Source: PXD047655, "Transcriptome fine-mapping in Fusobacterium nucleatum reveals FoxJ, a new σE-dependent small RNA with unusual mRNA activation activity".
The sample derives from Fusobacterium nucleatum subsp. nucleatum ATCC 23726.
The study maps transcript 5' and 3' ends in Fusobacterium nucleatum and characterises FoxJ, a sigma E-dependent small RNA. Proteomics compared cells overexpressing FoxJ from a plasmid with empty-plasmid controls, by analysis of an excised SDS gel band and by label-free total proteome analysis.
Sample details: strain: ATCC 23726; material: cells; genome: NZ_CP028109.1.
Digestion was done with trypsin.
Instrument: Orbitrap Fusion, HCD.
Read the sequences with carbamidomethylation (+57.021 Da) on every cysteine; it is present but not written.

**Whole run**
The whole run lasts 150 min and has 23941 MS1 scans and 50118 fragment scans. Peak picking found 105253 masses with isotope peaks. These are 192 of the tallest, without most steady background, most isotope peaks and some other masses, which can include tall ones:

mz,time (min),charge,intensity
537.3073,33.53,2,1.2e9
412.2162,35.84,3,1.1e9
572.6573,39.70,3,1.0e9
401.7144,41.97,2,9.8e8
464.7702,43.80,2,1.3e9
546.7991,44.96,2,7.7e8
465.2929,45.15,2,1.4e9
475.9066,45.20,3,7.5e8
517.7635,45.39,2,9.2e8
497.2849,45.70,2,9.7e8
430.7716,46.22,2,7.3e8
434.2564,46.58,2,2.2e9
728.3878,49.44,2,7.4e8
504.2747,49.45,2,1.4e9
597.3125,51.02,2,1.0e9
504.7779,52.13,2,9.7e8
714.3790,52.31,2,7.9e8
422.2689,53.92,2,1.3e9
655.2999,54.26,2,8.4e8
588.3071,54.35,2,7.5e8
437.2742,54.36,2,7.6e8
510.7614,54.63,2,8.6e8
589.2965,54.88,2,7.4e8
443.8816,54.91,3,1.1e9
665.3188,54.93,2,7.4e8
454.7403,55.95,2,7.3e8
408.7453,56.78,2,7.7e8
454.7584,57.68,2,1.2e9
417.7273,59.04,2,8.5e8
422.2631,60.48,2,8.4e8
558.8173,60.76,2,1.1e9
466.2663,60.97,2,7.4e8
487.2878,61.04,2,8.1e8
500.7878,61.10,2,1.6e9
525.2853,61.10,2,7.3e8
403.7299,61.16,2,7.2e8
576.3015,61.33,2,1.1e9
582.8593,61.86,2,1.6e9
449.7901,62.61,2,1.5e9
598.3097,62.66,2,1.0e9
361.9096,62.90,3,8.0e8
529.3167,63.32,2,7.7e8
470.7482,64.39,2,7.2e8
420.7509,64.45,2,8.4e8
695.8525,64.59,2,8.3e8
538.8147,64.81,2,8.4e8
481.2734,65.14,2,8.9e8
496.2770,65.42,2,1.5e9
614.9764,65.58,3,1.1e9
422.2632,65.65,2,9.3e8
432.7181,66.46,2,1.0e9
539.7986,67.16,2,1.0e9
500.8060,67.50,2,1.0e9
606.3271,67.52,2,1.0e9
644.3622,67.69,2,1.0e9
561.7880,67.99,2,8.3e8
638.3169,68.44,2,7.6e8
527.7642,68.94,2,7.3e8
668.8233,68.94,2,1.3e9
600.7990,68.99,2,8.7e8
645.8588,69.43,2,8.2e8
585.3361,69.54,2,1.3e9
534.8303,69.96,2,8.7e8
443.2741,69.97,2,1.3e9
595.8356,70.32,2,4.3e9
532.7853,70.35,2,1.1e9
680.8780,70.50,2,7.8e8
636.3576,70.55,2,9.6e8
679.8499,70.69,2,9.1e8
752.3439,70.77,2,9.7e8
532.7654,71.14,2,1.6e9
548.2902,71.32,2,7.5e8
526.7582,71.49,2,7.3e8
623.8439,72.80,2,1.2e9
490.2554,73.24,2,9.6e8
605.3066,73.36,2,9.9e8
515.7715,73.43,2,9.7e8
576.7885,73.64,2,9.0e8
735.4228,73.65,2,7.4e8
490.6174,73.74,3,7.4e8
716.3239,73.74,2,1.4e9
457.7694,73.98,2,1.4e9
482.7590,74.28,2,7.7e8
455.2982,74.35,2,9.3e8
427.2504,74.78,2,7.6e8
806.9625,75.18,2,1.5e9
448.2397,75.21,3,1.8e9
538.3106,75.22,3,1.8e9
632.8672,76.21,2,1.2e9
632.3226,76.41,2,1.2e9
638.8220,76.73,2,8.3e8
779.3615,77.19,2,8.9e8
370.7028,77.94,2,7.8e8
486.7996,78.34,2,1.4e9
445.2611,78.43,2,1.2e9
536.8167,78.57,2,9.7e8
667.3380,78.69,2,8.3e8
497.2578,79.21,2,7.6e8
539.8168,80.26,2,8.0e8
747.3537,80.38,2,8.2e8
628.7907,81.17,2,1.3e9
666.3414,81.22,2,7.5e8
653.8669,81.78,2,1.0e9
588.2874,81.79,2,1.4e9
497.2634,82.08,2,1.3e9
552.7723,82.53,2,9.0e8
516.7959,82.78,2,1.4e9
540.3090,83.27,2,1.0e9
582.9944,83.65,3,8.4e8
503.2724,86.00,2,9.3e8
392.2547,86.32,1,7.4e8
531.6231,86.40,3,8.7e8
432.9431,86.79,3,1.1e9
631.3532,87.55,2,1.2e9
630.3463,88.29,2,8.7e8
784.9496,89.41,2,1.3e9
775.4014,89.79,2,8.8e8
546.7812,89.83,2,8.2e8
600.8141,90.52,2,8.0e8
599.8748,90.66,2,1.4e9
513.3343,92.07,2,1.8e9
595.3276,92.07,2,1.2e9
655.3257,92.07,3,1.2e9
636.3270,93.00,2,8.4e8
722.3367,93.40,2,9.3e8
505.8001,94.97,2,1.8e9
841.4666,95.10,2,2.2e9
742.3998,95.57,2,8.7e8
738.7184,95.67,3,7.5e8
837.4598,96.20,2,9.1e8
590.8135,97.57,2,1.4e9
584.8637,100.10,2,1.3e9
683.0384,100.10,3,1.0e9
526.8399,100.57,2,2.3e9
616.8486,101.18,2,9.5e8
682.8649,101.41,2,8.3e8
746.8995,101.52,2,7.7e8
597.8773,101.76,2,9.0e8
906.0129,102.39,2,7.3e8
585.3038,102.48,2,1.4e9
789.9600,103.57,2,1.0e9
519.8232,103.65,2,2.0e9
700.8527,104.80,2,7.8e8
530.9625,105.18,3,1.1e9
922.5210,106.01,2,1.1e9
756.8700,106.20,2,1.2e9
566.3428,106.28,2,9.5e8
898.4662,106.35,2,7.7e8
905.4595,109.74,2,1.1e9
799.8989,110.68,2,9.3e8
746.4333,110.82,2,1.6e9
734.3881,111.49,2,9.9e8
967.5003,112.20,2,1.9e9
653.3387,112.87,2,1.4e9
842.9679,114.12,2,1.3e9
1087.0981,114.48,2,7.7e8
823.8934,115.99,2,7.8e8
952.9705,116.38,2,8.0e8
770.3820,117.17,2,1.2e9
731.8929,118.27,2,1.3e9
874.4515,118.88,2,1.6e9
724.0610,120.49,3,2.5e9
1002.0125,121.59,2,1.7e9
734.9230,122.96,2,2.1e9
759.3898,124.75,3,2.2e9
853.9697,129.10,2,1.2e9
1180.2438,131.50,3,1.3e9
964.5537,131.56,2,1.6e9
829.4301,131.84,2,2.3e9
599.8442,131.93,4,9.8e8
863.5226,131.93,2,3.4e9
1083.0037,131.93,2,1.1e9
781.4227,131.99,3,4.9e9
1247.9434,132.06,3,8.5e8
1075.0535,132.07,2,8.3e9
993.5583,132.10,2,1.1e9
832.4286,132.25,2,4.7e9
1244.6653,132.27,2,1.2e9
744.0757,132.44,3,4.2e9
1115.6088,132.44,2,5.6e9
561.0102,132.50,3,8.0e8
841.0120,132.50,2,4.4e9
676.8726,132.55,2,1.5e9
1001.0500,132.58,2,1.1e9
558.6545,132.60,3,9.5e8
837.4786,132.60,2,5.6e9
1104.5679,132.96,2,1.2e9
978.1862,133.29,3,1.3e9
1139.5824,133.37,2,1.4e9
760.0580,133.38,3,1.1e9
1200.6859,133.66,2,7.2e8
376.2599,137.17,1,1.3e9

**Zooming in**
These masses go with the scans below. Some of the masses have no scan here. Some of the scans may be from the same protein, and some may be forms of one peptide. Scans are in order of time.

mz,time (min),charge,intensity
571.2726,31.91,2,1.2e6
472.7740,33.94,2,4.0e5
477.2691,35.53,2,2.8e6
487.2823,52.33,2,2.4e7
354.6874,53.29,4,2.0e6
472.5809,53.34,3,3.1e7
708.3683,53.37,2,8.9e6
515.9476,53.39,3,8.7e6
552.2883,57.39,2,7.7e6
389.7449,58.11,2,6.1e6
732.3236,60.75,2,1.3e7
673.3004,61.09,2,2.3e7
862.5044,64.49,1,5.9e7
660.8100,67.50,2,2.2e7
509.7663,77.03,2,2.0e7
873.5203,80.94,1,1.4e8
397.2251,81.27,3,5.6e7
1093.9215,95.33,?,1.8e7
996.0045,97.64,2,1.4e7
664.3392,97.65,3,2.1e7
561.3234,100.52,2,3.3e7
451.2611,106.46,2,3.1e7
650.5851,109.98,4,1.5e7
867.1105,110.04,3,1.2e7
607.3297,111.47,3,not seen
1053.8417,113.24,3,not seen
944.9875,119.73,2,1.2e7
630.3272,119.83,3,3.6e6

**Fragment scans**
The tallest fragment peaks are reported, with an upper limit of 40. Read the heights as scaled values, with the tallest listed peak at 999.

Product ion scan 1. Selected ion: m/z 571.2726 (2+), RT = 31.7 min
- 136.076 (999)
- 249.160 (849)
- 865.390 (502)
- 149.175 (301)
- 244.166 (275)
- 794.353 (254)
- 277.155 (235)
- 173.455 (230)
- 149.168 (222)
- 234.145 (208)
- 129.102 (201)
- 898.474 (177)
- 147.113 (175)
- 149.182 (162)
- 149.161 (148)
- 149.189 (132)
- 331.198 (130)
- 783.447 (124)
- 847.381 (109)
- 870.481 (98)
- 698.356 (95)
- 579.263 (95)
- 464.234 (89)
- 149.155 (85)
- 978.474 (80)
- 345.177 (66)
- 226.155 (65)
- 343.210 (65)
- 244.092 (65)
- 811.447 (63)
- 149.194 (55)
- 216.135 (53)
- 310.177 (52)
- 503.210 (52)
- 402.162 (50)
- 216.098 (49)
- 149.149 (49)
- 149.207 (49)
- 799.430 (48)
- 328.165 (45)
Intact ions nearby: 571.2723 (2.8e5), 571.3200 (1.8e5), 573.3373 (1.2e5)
Peptide: YLASQDTESK (0.99)
Fragment ions: 147.113 y1 +K, 234.145 y2 +S, 464.234 y4 +TE, 579.263 y5 +D, 794.353 y7 +SQ, 865.390 y8 +A, 978.474 y9 +L, 277.155 b2 +YL, 129.102 y1-H2O, 216.135 y2-H2O, 345.177 y3-H2O, 847.381 y8-H2O, 249.160 a2, 216.098 internal-SQ, 244.092 internal-QD, 402.162 internal-ASQD, 136.076 Y immonium
Probably mixed in: SVRPSNGISPK (2+), giving 244.166 y2, 331.198 y3, 343.210 b3, 698.356 b7, 799.430 y8, 811.447 b8, 898.474 b9

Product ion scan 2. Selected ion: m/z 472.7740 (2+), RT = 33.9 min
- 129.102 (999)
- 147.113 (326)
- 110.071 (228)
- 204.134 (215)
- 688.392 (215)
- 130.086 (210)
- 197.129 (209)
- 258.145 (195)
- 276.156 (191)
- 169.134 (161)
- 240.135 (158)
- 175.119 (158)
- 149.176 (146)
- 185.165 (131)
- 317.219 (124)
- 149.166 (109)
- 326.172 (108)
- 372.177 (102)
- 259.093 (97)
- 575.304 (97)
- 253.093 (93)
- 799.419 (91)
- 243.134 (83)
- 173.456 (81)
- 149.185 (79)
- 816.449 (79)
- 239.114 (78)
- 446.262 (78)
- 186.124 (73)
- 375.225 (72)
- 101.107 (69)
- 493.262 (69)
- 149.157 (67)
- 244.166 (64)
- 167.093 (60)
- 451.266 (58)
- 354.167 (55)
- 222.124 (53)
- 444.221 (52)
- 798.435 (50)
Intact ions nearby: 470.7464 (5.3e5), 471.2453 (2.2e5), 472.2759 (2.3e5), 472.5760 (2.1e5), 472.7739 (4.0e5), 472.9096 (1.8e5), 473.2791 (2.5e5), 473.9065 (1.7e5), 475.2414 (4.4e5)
Peptide: KQIEELGK (0.99)
Fragment ions: 147.113 y1 +K, 204.134 y2 +G, 317.219 y3 +L, 446.262 y4 +E, 575.304 y5 +E, 688.392 y6 +I, 816.449 y7 +Q, 798.435 b7, 129.102 y1-H2O, 130.086 y1-NH3, 186.124 y2-H2O, 799.419 y7-NH3, 240.135 b2-NH3, 101.107 a1, 354.167 internal-IEE-H2O, 372.177 internal-IEE

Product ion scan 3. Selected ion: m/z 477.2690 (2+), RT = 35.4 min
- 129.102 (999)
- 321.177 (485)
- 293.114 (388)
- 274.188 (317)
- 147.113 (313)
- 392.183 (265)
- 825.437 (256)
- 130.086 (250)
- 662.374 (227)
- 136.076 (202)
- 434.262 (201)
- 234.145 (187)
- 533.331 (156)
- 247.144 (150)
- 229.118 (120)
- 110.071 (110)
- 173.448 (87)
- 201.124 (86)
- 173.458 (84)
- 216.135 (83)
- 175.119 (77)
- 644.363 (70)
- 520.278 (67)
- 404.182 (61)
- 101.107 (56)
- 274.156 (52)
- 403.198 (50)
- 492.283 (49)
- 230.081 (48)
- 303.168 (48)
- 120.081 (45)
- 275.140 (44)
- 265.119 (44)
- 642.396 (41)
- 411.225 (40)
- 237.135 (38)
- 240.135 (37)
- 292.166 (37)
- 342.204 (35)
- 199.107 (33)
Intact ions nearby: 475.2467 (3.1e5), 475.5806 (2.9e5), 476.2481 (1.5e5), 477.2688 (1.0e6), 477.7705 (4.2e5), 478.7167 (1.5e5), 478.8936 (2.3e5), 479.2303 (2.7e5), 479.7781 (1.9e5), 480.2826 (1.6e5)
Peptide: KYEVISSK (0.99)
Fragment ions: 147.113 y1 +K, 234.145 y2 +S, 321.177 y3 +S, 434.262 y4 +I, 533.331 y5 +V, 662.374 y6 +E, 825.437 y7 +Y, 292.166 b2 +KY, 520.278 b4 +EV, 129.102 y1-H2O, 130.086 y1-NH3, 216.135 y2-H2O, 303.168 y3-H2O, 644.363 y6-H2O, 274.156 b2-H2O, 275.140 b2-NH3, 403.198 b3-H2O, 404.182 b3-NH3, 101.107 a1, 492.283 a4, 201.124 internal-IS, 229.118 internal-EV, 265.119 internal-YE-CO, 293.114 internal-YE, 342.204 internal-EVI, 392.183 internal-YEV, 136.076 Y immonium

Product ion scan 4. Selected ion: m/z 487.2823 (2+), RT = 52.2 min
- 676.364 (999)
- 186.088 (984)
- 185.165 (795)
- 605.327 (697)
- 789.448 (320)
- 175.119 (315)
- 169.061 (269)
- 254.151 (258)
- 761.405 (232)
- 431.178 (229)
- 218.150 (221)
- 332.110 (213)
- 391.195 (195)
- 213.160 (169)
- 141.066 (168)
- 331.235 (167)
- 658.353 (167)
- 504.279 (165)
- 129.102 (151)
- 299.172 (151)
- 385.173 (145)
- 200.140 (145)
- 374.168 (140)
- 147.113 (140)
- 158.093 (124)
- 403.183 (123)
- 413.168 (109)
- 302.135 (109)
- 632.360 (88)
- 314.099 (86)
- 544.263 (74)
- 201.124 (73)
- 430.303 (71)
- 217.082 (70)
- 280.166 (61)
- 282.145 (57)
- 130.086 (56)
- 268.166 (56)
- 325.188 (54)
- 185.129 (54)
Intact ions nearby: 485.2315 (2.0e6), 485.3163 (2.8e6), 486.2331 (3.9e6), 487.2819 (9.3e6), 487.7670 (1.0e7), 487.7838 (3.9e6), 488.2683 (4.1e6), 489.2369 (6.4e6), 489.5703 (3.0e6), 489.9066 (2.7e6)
Peptide: LVESDVIAK (0.99)
Fragment ions: 147.113 y1 +K, 218.150 y2 +A, 331.235 y3 +I, 430.303 y4 +V, 632.360 y6 +SD, 761.405 y7 +E, 213.160 b2 +LV, 544.263 b5 +ESD, 129.102 y1-H2O, 130.086 y1-NH3, 200.140 y2-H2O, 201.124 y2-NH3, 185.165 a2, 302.135 internal-SDV, 314.099 internal-ESD-H2O, 332.110 internal-ESD, 431.178 internal-VESD
Probably mixed in: ANIATLSER (2+), giving 175.119 y1, 186.088 b2, 299.172 b3, 391.195 y3, 504.279 y4, 605.327 y5, 676.364 y6, 789.448 y7

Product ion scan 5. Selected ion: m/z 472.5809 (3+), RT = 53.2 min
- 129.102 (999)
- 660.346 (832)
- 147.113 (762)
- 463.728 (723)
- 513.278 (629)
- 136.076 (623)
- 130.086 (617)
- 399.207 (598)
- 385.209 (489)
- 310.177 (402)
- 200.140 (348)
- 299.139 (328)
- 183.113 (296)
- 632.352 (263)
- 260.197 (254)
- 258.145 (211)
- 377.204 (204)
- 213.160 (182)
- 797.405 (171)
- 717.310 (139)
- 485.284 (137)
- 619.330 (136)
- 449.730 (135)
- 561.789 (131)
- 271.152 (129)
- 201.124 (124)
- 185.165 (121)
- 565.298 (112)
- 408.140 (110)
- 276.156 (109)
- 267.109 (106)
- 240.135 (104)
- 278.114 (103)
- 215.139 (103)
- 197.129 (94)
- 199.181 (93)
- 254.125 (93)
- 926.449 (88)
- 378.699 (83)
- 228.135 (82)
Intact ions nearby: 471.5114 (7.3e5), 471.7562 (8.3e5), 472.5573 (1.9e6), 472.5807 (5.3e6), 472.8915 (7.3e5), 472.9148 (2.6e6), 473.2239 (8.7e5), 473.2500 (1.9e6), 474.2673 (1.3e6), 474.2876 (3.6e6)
Peptide: NRIEFHEITEK (0.99)
Fragment ions: 147.113 y1 +K, 276.156 y2 +E, 377.204 y3 +T, 619.330 y5 +EI, 378.699 y6^2 +H, 271.152 b2 +NR, 513.278 b4 +IE, 660.346 b5 +F, 797.405 b6 +H, 399.207 b6^2, 926.449 b7 +E, 463.728 b7^2, 129.102 y1-H2O, 130.086 y1-NH3, 258.145 y2-H2O, 254.125 b2-NH3, 561.789 b9-H2O^2, 485.284 a4, 632.352 a5, 197.129 internal-IT-H2O, 215.139 internal-IT, 267.109 internal-HE

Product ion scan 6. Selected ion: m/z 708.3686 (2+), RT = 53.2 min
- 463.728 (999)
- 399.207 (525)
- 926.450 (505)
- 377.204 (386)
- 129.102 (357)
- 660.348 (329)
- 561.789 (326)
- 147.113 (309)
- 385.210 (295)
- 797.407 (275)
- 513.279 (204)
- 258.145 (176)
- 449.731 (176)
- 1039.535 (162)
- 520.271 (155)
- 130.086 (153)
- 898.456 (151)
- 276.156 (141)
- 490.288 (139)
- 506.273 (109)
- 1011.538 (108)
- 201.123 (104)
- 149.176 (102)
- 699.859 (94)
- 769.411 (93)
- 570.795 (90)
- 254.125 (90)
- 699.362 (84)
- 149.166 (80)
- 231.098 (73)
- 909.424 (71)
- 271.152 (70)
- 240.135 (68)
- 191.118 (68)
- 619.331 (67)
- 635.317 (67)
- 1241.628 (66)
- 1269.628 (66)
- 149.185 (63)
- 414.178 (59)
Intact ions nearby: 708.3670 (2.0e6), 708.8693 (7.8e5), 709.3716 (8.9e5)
The same neutral mass as scan 5, in a different charge state and at about the same time. Shared peaks include scan 5's b6, b6^2, b7, b7^2, y1, y2, y3 and y5.
Peptide: NRIEFHEITEK (0.99)
Fragment ions: 147.113 y1 +K, 276.156 y2 +E, 377.204 y3 +T, 490.288 y4 +I, 619.331 y5 +E, 271.152 b2 +NR, 513.279 b4 +IE, 660.348 b5 +F, 797.407 b6 +H, 399.207 b6^2, 926.450 b7 +E, 463.728 b7^2, 1039.535 b8 +I, 520.271 b8^2, 570.795 b9^2 +T, 1269.628 b10 +E, 635.317 b10^2, 129.102 y1-H2O, 130.086 y1-NH3, 258.145 y2-H2O, 254.125 b2-NH3, 909.424 b7-NH3, 561.789 b9-H2O^2, 769.411 a6, 898.456 a7, 1011.538 a8, 1241.628 a10, 699.362 precursor-H2O^2, 699.859 precursor-NH3^2, 231.098 internal-TE, 414.178 internal-EFH

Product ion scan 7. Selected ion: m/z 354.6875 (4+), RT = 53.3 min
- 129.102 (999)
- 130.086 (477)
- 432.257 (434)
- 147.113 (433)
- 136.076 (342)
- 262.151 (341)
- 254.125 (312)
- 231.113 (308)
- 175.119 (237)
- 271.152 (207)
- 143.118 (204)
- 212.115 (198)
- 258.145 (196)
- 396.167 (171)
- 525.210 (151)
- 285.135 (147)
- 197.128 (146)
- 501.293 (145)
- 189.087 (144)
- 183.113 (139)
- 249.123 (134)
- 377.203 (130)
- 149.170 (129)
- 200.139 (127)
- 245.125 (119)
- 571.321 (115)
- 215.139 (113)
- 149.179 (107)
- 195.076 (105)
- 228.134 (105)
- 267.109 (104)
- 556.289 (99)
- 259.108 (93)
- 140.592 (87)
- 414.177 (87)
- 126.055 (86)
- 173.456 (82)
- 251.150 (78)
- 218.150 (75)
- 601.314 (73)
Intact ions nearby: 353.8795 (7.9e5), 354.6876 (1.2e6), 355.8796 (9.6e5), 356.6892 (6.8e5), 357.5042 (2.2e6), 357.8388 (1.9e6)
The same neutral mass as scan 5, in a different charge state and at about the same time. Shared peaks include scan 5's b2, y1 and y3.
Peptide: NRIEFHEITEK (0.90)
Fragment ions: 147.113 y1 +K, 377.203 y3 +TE, 271.152 b2 +NR, 129.102 y1-H2O, 130.086 y1-NH3, 258.145 y2-H2O, 601.314 y5-H2O, 254.125 b2-NH3, 396.167 internal-EFH-H2O, 414.177 internal-EFH

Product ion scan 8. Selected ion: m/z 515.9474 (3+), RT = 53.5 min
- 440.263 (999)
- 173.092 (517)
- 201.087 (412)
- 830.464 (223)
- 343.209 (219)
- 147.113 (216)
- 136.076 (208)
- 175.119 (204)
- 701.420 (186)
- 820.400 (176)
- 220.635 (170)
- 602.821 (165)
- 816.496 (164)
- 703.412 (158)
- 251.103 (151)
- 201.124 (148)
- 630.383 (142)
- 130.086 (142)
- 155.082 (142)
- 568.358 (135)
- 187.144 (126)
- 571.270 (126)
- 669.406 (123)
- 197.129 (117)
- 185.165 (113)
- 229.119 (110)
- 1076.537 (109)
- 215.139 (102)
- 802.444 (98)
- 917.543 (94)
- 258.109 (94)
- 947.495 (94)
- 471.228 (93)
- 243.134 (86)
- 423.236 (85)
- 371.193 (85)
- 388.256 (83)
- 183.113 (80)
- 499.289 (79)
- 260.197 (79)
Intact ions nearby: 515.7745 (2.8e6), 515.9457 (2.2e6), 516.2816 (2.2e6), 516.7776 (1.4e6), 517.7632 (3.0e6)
Peptide: LDIKEDYTKPPAR (0.99)
Fragment ions: 175.119 y1 +R, 343.209 y3 +PA, 440.263 y4 +P, 220.635 y4^2, 568.358 y5 +K, 669.406 y6 +T, 947.495 y8 +DY, 1076.537 y9 +E, 602.821 y10^2 +K, 229.119 b2 +LD, 423.236 y4-NH3, 201.124 a2, 136.076 Y immonium

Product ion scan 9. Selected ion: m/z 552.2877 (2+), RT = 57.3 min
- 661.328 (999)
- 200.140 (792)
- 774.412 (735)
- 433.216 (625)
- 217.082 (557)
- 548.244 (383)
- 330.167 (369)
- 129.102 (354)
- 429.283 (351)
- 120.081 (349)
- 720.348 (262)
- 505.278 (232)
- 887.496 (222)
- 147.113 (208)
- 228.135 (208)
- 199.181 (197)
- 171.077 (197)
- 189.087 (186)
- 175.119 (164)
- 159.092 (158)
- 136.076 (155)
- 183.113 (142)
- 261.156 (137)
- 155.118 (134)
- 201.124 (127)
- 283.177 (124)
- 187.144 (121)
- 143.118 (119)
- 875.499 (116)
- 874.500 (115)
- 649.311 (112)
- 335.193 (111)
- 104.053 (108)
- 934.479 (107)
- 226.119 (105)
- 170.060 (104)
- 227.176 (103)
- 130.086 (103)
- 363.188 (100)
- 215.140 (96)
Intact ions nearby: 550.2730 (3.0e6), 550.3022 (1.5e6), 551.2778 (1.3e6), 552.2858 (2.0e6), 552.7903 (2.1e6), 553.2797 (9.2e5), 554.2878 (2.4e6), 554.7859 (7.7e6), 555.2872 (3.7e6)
Peptide: TDIILDNGSR (0.99)
Fragment ions: 175.119 y1 +R, 433.216 y4 +NGS, 548.244 y5 +D, 661.328 y6 +L, 774.412 y7 +I, 887.496 y8 +I, 217.082 b2 +TD, 330.167 b3 +I, 189.087 a2, 199.181 internal-II-CO, 227.176 internal-II

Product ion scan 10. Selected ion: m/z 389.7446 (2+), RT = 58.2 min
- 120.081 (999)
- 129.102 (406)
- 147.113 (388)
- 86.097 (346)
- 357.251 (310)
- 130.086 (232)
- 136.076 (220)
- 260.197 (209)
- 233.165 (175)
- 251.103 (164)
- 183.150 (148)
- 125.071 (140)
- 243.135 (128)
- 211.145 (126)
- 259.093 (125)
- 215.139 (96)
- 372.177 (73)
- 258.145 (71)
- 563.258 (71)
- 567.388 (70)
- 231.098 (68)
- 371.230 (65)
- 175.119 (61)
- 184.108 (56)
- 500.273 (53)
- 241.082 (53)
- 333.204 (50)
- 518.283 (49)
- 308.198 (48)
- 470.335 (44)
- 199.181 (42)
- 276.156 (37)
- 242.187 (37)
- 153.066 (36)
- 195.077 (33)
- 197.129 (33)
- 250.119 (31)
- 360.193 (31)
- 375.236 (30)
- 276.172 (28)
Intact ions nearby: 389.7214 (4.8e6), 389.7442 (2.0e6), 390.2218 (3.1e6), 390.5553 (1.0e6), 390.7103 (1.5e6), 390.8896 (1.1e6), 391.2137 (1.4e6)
Peptide: NPPLPLK (0.99)
Fragment ions: 147.113 y1 +K, 260.197 y2 +L, 357.251 y3 +P, 470.335 y4 +L, 567.388 y5 +P, 129.102 y1-H2O, 130.086 y1-NH3, 242.187 y2-H2O, 195.077 b2-NH3, 184.108 a2, 308.198 internal-PPL, 86.097 L/I immonium

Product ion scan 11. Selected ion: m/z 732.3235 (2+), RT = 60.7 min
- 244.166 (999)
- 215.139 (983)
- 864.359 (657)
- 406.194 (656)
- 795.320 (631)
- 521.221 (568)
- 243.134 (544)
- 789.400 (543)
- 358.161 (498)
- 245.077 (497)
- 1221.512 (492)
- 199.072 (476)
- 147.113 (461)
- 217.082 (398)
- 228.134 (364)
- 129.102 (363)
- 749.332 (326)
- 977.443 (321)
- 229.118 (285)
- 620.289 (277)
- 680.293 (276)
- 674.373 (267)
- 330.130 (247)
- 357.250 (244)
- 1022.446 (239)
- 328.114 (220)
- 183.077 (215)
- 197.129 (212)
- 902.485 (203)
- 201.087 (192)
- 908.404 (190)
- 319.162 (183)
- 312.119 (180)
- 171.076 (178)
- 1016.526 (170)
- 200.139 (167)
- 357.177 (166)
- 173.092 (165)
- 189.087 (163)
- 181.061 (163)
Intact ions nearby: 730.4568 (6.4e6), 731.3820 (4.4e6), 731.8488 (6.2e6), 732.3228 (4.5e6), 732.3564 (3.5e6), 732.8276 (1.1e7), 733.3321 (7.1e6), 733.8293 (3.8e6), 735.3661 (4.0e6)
Peptide: LEDELDEVDSGDK (0.99)
Fragment ions: 147.113 y1 +K, 319.162 y3 +GD, 406.194 y4 +S, 521.221 y5 +D, 620.289 y6 +V, 749.332 y7 +E, 864.359 y8 +D, 977.443 y9 +L, 1221.512 y11 +DE, 243.134 b2 +LE, 358.161 b3 +D, 129.102 y1-H2O, 215.139 a2, 229.118 internal-LD, 245.077 internal-ED
Probably mixed in: ESETNIDTSELPK (2+), giving 217.082 b2, 244.166 y2, 357.250 y3, 674.373 y6, 789.400 y7, 902.485 y8, 1016.526 y9

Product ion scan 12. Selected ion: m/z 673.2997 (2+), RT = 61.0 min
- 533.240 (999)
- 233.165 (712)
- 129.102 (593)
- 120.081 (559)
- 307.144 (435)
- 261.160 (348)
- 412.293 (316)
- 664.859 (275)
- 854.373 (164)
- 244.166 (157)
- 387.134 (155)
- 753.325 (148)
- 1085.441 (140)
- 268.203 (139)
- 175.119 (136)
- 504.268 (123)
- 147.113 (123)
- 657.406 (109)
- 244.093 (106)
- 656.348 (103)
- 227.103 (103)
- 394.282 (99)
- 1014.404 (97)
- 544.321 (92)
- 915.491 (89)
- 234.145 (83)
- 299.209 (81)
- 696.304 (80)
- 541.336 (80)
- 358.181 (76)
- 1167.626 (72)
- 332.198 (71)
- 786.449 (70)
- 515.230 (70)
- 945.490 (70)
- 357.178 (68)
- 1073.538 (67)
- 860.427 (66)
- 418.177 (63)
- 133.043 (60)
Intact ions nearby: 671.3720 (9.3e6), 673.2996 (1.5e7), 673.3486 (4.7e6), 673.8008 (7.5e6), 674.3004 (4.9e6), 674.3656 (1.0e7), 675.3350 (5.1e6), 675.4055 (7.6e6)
Peptide: FLACTGYPECK (0.99)
Fragment ions: 147.113 y1 +K, 307.144 y2 +C, 533.240 y4 +PE, 696.304 y5 +Y, 753.325 y6 +G, 854.373 y7 +T, 1014.404 y8 +C, 1085.441 y9 +A, 261.160 b2 +FL, 332.198 b3 +A, 129.102 y1-H2O, 418.177 y3-H2O, 515.230 y4-H2O, 233.165 a2, 227.103 internal-PE, 387.134 internal-PEC, 120.081 F immonium, 133.043 C(cam) immonium
Probably mixed in: QFREELGVNVR (2+), giving 175.119 y1, 544.321 y5, 657.406 y6, 786.449 y7, 860.427 b7, 915.491 y8, 1073.538 b9

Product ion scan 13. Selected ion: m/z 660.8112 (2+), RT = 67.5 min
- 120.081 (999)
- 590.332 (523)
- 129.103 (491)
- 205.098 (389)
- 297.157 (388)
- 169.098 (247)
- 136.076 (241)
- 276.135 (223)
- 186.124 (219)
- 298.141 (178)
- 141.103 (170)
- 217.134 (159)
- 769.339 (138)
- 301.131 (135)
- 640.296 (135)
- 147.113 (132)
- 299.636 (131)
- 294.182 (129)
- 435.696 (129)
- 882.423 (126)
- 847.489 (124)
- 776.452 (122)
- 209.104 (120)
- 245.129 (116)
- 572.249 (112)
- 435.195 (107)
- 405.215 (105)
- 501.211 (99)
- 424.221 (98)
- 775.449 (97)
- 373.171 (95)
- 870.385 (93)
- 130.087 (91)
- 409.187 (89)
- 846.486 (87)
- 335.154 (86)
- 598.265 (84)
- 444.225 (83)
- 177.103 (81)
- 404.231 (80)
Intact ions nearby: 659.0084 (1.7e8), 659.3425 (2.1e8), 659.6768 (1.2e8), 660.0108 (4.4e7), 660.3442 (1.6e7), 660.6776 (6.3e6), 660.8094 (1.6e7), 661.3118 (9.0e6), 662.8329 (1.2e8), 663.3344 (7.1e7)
Peptide: FGAYLESENYK (0.99)
Fragment ions: 147.113 y1 +K, 424.221 y3 +NY, 640.296 y5 +SE, 769.339 y6 +E, 882.423 y7 +L, 205.098 b2 +FG, 276.135 b3 +A, 129.103 y1-H2O, 130.087 y1-NH3, 177.103 a2, 405.215 internal-GAYL, 120.081 F immonium, 136.076 Y immonium

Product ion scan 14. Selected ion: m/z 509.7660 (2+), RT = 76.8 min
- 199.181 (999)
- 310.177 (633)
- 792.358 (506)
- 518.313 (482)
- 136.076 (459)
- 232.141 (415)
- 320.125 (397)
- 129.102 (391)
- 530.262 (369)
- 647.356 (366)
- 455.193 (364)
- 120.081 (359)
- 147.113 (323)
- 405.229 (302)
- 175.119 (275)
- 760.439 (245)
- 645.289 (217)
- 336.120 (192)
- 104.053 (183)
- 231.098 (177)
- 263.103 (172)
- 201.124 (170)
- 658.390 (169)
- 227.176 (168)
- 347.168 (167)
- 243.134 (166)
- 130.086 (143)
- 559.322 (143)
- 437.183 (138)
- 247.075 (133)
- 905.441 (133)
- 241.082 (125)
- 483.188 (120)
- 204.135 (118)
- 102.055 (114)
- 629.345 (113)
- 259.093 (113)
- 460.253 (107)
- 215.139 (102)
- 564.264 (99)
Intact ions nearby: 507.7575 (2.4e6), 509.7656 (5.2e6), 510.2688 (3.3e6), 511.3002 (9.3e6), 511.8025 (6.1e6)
Peptide: IIFDGYYK (0.95)
Fragment ions: 147.113 y1 +K, 310.177 y2 +Y, 530.262 y4 +GY, 645.289 y5 +D, 792.358 y6 +F, 905.441 y7 +I, 227.176 b2 +II, 129.102 y1-H2O, 130.086 y1-NH3, 199.181 a2, 263.103 internal-FD, 320.125 internal-FDG, 336.120 internal-DGY, 483.188 internal-FDGY, 120.081 F immonium, 136.076 Y immonium

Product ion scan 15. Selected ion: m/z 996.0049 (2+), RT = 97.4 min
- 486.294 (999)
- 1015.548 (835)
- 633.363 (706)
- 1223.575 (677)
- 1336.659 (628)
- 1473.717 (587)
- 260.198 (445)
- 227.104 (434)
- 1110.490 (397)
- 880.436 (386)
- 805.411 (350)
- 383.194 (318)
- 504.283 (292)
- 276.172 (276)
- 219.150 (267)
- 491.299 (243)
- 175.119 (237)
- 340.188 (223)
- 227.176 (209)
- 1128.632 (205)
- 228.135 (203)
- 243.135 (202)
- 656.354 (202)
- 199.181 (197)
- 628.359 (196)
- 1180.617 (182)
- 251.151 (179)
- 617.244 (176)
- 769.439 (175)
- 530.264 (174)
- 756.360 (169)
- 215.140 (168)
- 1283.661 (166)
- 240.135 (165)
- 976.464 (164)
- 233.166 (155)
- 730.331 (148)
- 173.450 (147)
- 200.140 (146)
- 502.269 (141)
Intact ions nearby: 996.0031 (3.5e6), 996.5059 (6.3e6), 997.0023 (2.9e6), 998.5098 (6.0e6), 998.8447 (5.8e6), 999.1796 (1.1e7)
Peptide: VFKEDEDLPIGDFPEIK (0.90)
Fragment ions: 260.198 y2 +IK, 486.294 y4 +PE, 633.363 y5 +F, 805.411 y7 +GD, 1015.548 y9 +PI, 1128.632 y10 +L, 504.283 b4, 976.464 b8, 219.150 a2, 340.188 internal-PEI, 383.194 internal-PIGD, 530.264 internal-PIGDF

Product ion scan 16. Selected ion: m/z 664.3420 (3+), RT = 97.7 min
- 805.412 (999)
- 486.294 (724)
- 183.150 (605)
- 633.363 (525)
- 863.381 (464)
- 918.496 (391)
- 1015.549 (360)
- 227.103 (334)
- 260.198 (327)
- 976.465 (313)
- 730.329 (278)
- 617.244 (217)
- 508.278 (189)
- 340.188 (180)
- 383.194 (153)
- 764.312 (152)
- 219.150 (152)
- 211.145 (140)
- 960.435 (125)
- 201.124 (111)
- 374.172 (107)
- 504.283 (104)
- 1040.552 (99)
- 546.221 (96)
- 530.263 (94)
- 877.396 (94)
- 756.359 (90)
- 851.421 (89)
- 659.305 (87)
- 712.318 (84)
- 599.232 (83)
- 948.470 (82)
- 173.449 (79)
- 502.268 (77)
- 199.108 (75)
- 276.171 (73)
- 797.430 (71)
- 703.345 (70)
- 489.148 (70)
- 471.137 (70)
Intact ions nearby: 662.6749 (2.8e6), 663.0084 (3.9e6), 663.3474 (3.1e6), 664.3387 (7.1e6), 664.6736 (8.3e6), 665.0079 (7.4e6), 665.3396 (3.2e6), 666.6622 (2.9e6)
The same neutral mass as scan 15, in a different charge state and at about the same time. Recurring here: scan 15's b4, b8, y2, y4, y5, y7 and y9.
Peptide: VFKEDEDLPIGDFPEIK (0.99)
Fragment ions: 260.198 y2 +IK, 486.294 y4 +PE, 633.363 y5 +F, 805.412 y7 +GD, 918.496 y8 +I, 1015.549 y9 +P, 508.278 y9^2, 504.283 b4, 863.381 b7 +DED, 976.465 b8 +L, 219.150 a2, 948.470 a8, 183.150 internal-LP-CO, 199.108 internal-PE-CO, 211.145 internal-LP, 227.103 internal-PE, 276.171 internal-FK, 340.188 internal-PEI, 374.172 internal-FPE, 383.194 internal-PIGD, 489.148 internal-EDED, 530.263 internal-PIGDF

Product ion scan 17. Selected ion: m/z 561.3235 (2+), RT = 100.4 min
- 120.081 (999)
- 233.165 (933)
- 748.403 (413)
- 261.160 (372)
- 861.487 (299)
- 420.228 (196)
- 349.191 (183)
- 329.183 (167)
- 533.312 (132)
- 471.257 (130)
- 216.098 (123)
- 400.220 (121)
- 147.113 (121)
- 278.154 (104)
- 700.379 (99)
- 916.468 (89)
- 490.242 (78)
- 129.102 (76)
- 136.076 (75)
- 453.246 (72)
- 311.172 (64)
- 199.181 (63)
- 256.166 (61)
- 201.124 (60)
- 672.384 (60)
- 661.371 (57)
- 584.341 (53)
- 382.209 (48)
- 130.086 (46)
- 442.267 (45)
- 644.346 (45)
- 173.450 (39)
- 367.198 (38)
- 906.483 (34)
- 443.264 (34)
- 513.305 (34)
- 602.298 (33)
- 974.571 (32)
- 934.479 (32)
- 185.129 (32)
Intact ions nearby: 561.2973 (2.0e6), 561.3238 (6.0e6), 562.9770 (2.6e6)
Peptide: FLISQLAAMK (0.99)
Fragment ions: 147.113 y1 +K, 278.154 y2 +M, 349.191 y3 +A, 420.228 y4 +A, 533.312 y5 +L, 661.371 y6 +Q, 748.403 y7 +S, 861.487 y8 +I, 974.571 y9 +L, 261.160 b2 +FL, 129.102 y1-H2O, 130.086 y1-NH3, 644.346 y6-NH3, 443.264 b4-H2O, 233.165 a2, 185.129 internal-LA, 201.124 internal-IS, 216.098 internal-SQ, 256.166 internal-LAA, 311.172 internal-ISQ-H2O, 329.183 internal-ISQ, 400.220 internal-SQLA, 442.267 internal-LISQ, 120.081 F immonium

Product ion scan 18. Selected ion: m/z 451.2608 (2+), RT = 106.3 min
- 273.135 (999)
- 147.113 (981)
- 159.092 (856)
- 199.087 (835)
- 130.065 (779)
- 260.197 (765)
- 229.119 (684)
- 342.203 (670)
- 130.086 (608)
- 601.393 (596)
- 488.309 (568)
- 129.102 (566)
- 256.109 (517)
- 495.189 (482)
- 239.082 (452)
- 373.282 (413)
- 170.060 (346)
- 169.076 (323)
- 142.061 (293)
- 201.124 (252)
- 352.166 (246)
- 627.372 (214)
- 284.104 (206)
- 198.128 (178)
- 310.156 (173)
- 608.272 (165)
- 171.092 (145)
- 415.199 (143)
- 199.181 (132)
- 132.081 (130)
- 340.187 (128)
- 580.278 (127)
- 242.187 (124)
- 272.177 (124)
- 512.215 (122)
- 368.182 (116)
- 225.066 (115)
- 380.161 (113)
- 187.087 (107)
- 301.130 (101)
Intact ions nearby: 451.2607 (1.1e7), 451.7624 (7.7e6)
Peptide: NWIDLLK (0.99)
Fragment ions: 147.113 y1 +K, 260.197 y2 +L, 373.282 y3 +L, 488.309 y4 +D, 601.393 y5 +I, 301.130 b2 +NW, 129.102 y1-H2O, 130.086 y1-NH3, 242.187 y2-H2O, 284.104 b2-NH3, 512.215 b4-NH3, 273.135 a2, 201.124 internal-ID-CO, 229.119 internal-ID, 342.203 internal-IDL, 415.199 internal-WID, 159.092 W immonium

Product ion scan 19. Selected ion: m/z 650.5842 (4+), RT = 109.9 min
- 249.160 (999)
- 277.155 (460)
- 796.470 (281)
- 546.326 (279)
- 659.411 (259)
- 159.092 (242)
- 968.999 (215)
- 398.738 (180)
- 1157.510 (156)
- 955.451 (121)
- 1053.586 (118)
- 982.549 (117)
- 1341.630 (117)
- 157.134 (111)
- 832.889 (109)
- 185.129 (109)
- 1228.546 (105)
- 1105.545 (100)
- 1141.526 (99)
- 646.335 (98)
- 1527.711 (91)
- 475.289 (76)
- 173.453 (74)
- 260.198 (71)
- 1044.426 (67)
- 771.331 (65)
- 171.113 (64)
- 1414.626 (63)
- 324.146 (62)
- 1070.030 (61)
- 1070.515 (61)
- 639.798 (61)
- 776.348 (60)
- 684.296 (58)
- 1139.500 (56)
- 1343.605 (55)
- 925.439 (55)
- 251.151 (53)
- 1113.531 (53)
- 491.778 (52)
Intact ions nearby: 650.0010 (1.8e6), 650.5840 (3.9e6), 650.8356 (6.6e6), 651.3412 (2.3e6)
Peptide: IYLASDPDREGESIAWHIANTLK (0.99)
Fragment ions: 260.198 y2 +LK, 475.289 y4 +NT, 546.326 y5 +A, 659.411 y6 +I, 796.470 y7 +H, 398.738 y7^2, 982.549 y8 +W, 491.778 y8^2, 1053.586 y9 +A, 968.999 y17^2, 646.335 y17^3, 1070.030 y19^2 +SD, 1105.545 y20^2 +A, 277.155 b2 +IY, 249.160 a2, 157.134 internal-LA-CO, 185.129 internal-LA, 251.151 internal-HI, 324.146 internal-WH, 684.296 internal-PDREGE, 159.092 W immonium

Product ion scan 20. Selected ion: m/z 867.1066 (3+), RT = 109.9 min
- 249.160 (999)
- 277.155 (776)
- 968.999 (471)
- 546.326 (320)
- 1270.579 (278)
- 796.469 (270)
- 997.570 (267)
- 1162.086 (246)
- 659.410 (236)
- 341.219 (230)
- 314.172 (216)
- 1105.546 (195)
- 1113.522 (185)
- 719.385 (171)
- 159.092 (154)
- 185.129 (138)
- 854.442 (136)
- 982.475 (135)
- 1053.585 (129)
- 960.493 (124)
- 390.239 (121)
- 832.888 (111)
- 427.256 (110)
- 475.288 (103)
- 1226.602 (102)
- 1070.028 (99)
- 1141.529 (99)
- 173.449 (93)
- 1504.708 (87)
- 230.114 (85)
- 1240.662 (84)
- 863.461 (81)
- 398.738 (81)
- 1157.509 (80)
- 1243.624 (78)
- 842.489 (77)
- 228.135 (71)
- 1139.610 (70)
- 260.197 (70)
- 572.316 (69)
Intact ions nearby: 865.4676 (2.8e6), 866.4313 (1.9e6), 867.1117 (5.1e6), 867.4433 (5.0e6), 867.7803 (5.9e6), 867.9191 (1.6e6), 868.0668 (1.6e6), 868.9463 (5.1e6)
The same neutral mass as scan 19, in a different charge state and at about the same time. The peaks in common include that scan's y5, y6, y7, y7^2, y9, y17^2, y19^2 and y20^2.
Peptide: IYLASDPDREGESIAWHIANTLK (0.99)
Fragment ions: 260.197 y2 +LK, 475.288 y4 +NT, 546.326 y5 +A, 659.410 y6 +I, 796.469 y7 +H, 398.738 y7^2, 1053.585 y9 +AW, 968.999 y17^2, 1070.028 y19^2 +SD, 1105.546 y20^2 +A, 1162.086 y21^2 +L, 1243.624 y22^2 +Y, 277.155 b2 +IY, 390.239 b3 +L, 854.442 y15-NH3^2, 960.493 y17-NH3^2, 249.160 a2, 185.129 internal-LA, 159.092 W immonium

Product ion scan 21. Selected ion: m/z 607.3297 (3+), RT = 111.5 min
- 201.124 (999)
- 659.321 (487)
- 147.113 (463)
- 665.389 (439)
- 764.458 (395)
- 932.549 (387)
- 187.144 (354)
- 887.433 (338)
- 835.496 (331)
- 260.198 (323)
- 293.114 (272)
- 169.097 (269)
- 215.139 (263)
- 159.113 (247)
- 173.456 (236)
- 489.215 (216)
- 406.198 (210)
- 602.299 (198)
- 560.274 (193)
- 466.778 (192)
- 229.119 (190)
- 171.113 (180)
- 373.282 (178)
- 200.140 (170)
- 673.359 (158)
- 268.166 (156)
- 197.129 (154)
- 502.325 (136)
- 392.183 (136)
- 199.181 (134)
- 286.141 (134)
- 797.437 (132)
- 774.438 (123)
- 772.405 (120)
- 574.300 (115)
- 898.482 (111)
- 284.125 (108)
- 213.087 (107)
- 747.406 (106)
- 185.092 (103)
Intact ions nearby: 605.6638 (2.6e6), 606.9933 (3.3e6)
Peptide: DIFDKIEKEEAEILK (0.90)
Fragment ions: 147.113 y1 +K, 260.198 y2 +L, 373.282 y3 +I, 187.144 y3^2, 502.325 y4 +E, 665.389 y11^2, 229.119 b2 +DI, 201.124 a2

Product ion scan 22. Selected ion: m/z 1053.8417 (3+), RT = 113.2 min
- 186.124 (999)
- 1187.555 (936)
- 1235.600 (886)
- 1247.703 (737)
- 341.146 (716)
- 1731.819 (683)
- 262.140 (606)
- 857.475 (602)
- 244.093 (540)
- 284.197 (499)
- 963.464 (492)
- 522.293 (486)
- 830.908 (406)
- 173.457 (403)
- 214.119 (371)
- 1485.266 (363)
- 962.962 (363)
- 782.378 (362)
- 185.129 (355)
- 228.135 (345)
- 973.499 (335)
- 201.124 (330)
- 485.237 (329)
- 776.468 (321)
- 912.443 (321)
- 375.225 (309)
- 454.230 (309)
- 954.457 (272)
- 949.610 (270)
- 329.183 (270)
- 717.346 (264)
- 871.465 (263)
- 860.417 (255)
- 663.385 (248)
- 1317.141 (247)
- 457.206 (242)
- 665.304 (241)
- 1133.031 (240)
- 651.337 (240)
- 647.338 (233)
Peptide: NVQDAHEGIRPTDINYTPENIMEFLDK (0.99)
Fragment ions: 262.140 y2 +DK, 375.225 y3 +L, 522.293 y4 +F, 651.337 y5 +E, 782.378 y6 +M, 1235.600 y10, 214.119 b2 +NV, 457.206 b4 +QD, 665.304 b6 +AH, 717.346 b13^2, 830.908 b15^2 +IN, 912.443 b16^2 +Y, 962.962 b17^2 +T, 1133.031 b20^2 +PEN, 954.457 b17-NH3^2, 186.124 a2, 228.135 internal-VQ, 244.093 internal-QD, 341.146 internal-PEN, 454.230 internal-PENI, 963.464 b17^2 M+1

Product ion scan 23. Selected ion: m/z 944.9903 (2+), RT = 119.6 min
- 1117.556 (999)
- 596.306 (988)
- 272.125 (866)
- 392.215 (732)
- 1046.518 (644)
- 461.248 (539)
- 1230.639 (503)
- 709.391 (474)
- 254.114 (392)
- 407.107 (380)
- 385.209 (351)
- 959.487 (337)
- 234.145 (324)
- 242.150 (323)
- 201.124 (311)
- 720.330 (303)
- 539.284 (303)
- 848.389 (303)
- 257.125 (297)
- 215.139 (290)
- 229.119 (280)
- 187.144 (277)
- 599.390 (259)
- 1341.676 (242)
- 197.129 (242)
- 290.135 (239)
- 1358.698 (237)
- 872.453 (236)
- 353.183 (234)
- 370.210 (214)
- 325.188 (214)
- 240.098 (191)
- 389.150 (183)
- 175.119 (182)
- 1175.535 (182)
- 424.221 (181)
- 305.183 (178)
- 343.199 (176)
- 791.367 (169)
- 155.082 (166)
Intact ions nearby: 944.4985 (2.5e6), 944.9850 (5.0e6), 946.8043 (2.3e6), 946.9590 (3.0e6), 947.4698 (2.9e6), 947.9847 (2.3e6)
Peptide: TSTLQQLASSYLGFSASK (0.99)
Fragment ions: 234.145 y2 +SK, 305.183 y3 +A, 392.215 y4 +S, 539.284 y5 +F, 596.306 y6 +G, 709.391 y7 +L, 872.453 y8 +Y, 959.487 y9 +S, 1046.518 y10 +S, 1117.556 y11 +A, 1230.639 y12 +L, 1358.698 y13 +Q, 290.135 b3 +TST, 1341.676 y13-NH3, 272.125 b3-H2O, 385.209 b4-H2O, 187.144 internal-TL-CO, 197.129 internal-TL-H2O, 215.139 internal-TL, 242.150 internal-LQ, 257.125 internal-QQ, 325.188 internal-TLQ-H2O, 343.199 internal-TLQ, 370.210 internal-LQQ

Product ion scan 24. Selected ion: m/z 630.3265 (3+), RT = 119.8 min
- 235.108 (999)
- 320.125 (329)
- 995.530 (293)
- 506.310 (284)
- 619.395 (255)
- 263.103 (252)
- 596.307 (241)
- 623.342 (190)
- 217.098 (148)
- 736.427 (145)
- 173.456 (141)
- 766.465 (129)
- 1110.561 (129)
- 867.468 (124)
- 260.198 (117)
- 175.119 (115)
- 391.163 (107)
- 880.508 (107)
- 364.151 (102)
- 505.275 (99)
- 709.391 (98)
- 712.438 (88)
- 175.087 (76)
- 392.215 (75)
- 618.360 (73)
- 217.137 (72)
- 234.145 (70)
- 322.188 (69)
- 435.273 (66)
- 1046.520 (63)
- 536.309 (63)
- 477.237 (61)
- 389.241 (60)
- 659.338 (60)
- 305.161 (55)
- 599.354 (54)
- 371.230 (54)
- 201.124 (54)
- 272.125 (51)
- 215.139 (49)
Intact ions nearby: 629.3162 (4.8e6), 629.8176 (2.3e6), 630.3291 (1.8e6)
Same neutral mass as scan 23, in a different charge state and at about the same time. Shared peaks include that scan's y2, y4, y6, y7 and y10.
Peptide: TSTLQQLASSYLGFSASK (0.90)
Fragment ions: 234.145 y2 +SK, 392.215 y4 +SA, 596.307 y6 +GF, 709.391 y7 +L, 1046.520 y10 +SSY, 659.338 b6, 272.125 b3-H2O
Probably mixed in: DFGAMISFELK (2+), giving 260.198 y2, 263.103 b2, 320.125 b3, 389.241 y3, 391.163 b4, 536.309 y4, 623.342 y5, 736.427 y6, 867.468 y7, 995.530 y9

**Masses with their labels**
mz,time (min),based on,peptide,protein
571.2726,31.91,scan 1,YLASQDTESK,topA
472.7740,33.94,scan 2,KQIEELGK,topA
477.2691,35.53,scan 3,KYEVISSK,topA
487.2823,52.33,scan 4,LVESDVIAK,topA
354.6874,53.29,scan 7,NRIEFHEITEK,topA
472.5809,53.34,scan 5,NRIEFHEITEK,topA
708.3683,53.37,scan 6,NRIEFHEITEK,topA
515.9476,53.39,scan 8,LDIKEDYTKPPAR,topA
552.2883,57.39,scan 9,TDIILDNGSR,topA
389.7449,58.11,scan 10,NPPLPLK,topA
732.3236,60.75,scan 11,LEDELDEVDSGDK,topA
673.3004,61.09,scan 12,FLACTGYPECK,topA
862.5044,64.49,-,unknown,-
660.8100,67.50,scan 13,FGAYLESENYK,topA
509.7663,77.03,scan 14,IIFDGYYK,topA
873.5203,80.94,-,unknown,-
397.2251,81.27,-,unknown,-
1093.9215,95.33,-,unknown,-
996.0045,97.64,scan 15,VFKEDEDLPIGDFPEIK,topA
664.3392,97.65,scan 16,VFKEDEDLPIGDFPEIK,topA
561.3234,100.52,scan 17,FLISQLAAMK,topA
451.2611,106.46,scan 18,NWIDLLK,topA
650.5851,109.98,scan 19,IYLASDPDREGESIAWHIANTLK,topA
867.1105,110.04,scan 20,IYLASDPDREGESIAWHIANTLK,topA
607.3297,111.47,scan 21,DIFDKIEKEEAEILK,topA
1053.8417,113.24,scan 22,NVQDAHEGIRPTDINYTPENIMEFLDK,topA
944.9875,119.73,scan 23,TSTLQQLASSYLGFSASK,topA
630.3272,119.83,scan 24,TSTLQQLASSYLGFSASK,topA

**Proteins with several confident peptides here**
- Scans 1, 2, 3, 4, 5, 6, 7, 8, 9, 10, 11, 12, 13, 14, 15, 16, 17, 18, 19, 20, 21, 22, 23 and 24: 19 peptides of DNA topoisomerase 1 (topA, D5RCN1). These scans cover residues 85-107, 114-124, 240-247, 254-278, 344-370, 383-392, 414-438, 448-460, 530-549, 573-581, 596-605, 629-636, 643-652, 660-670, 702-716 and 738-748 of its 756 residues.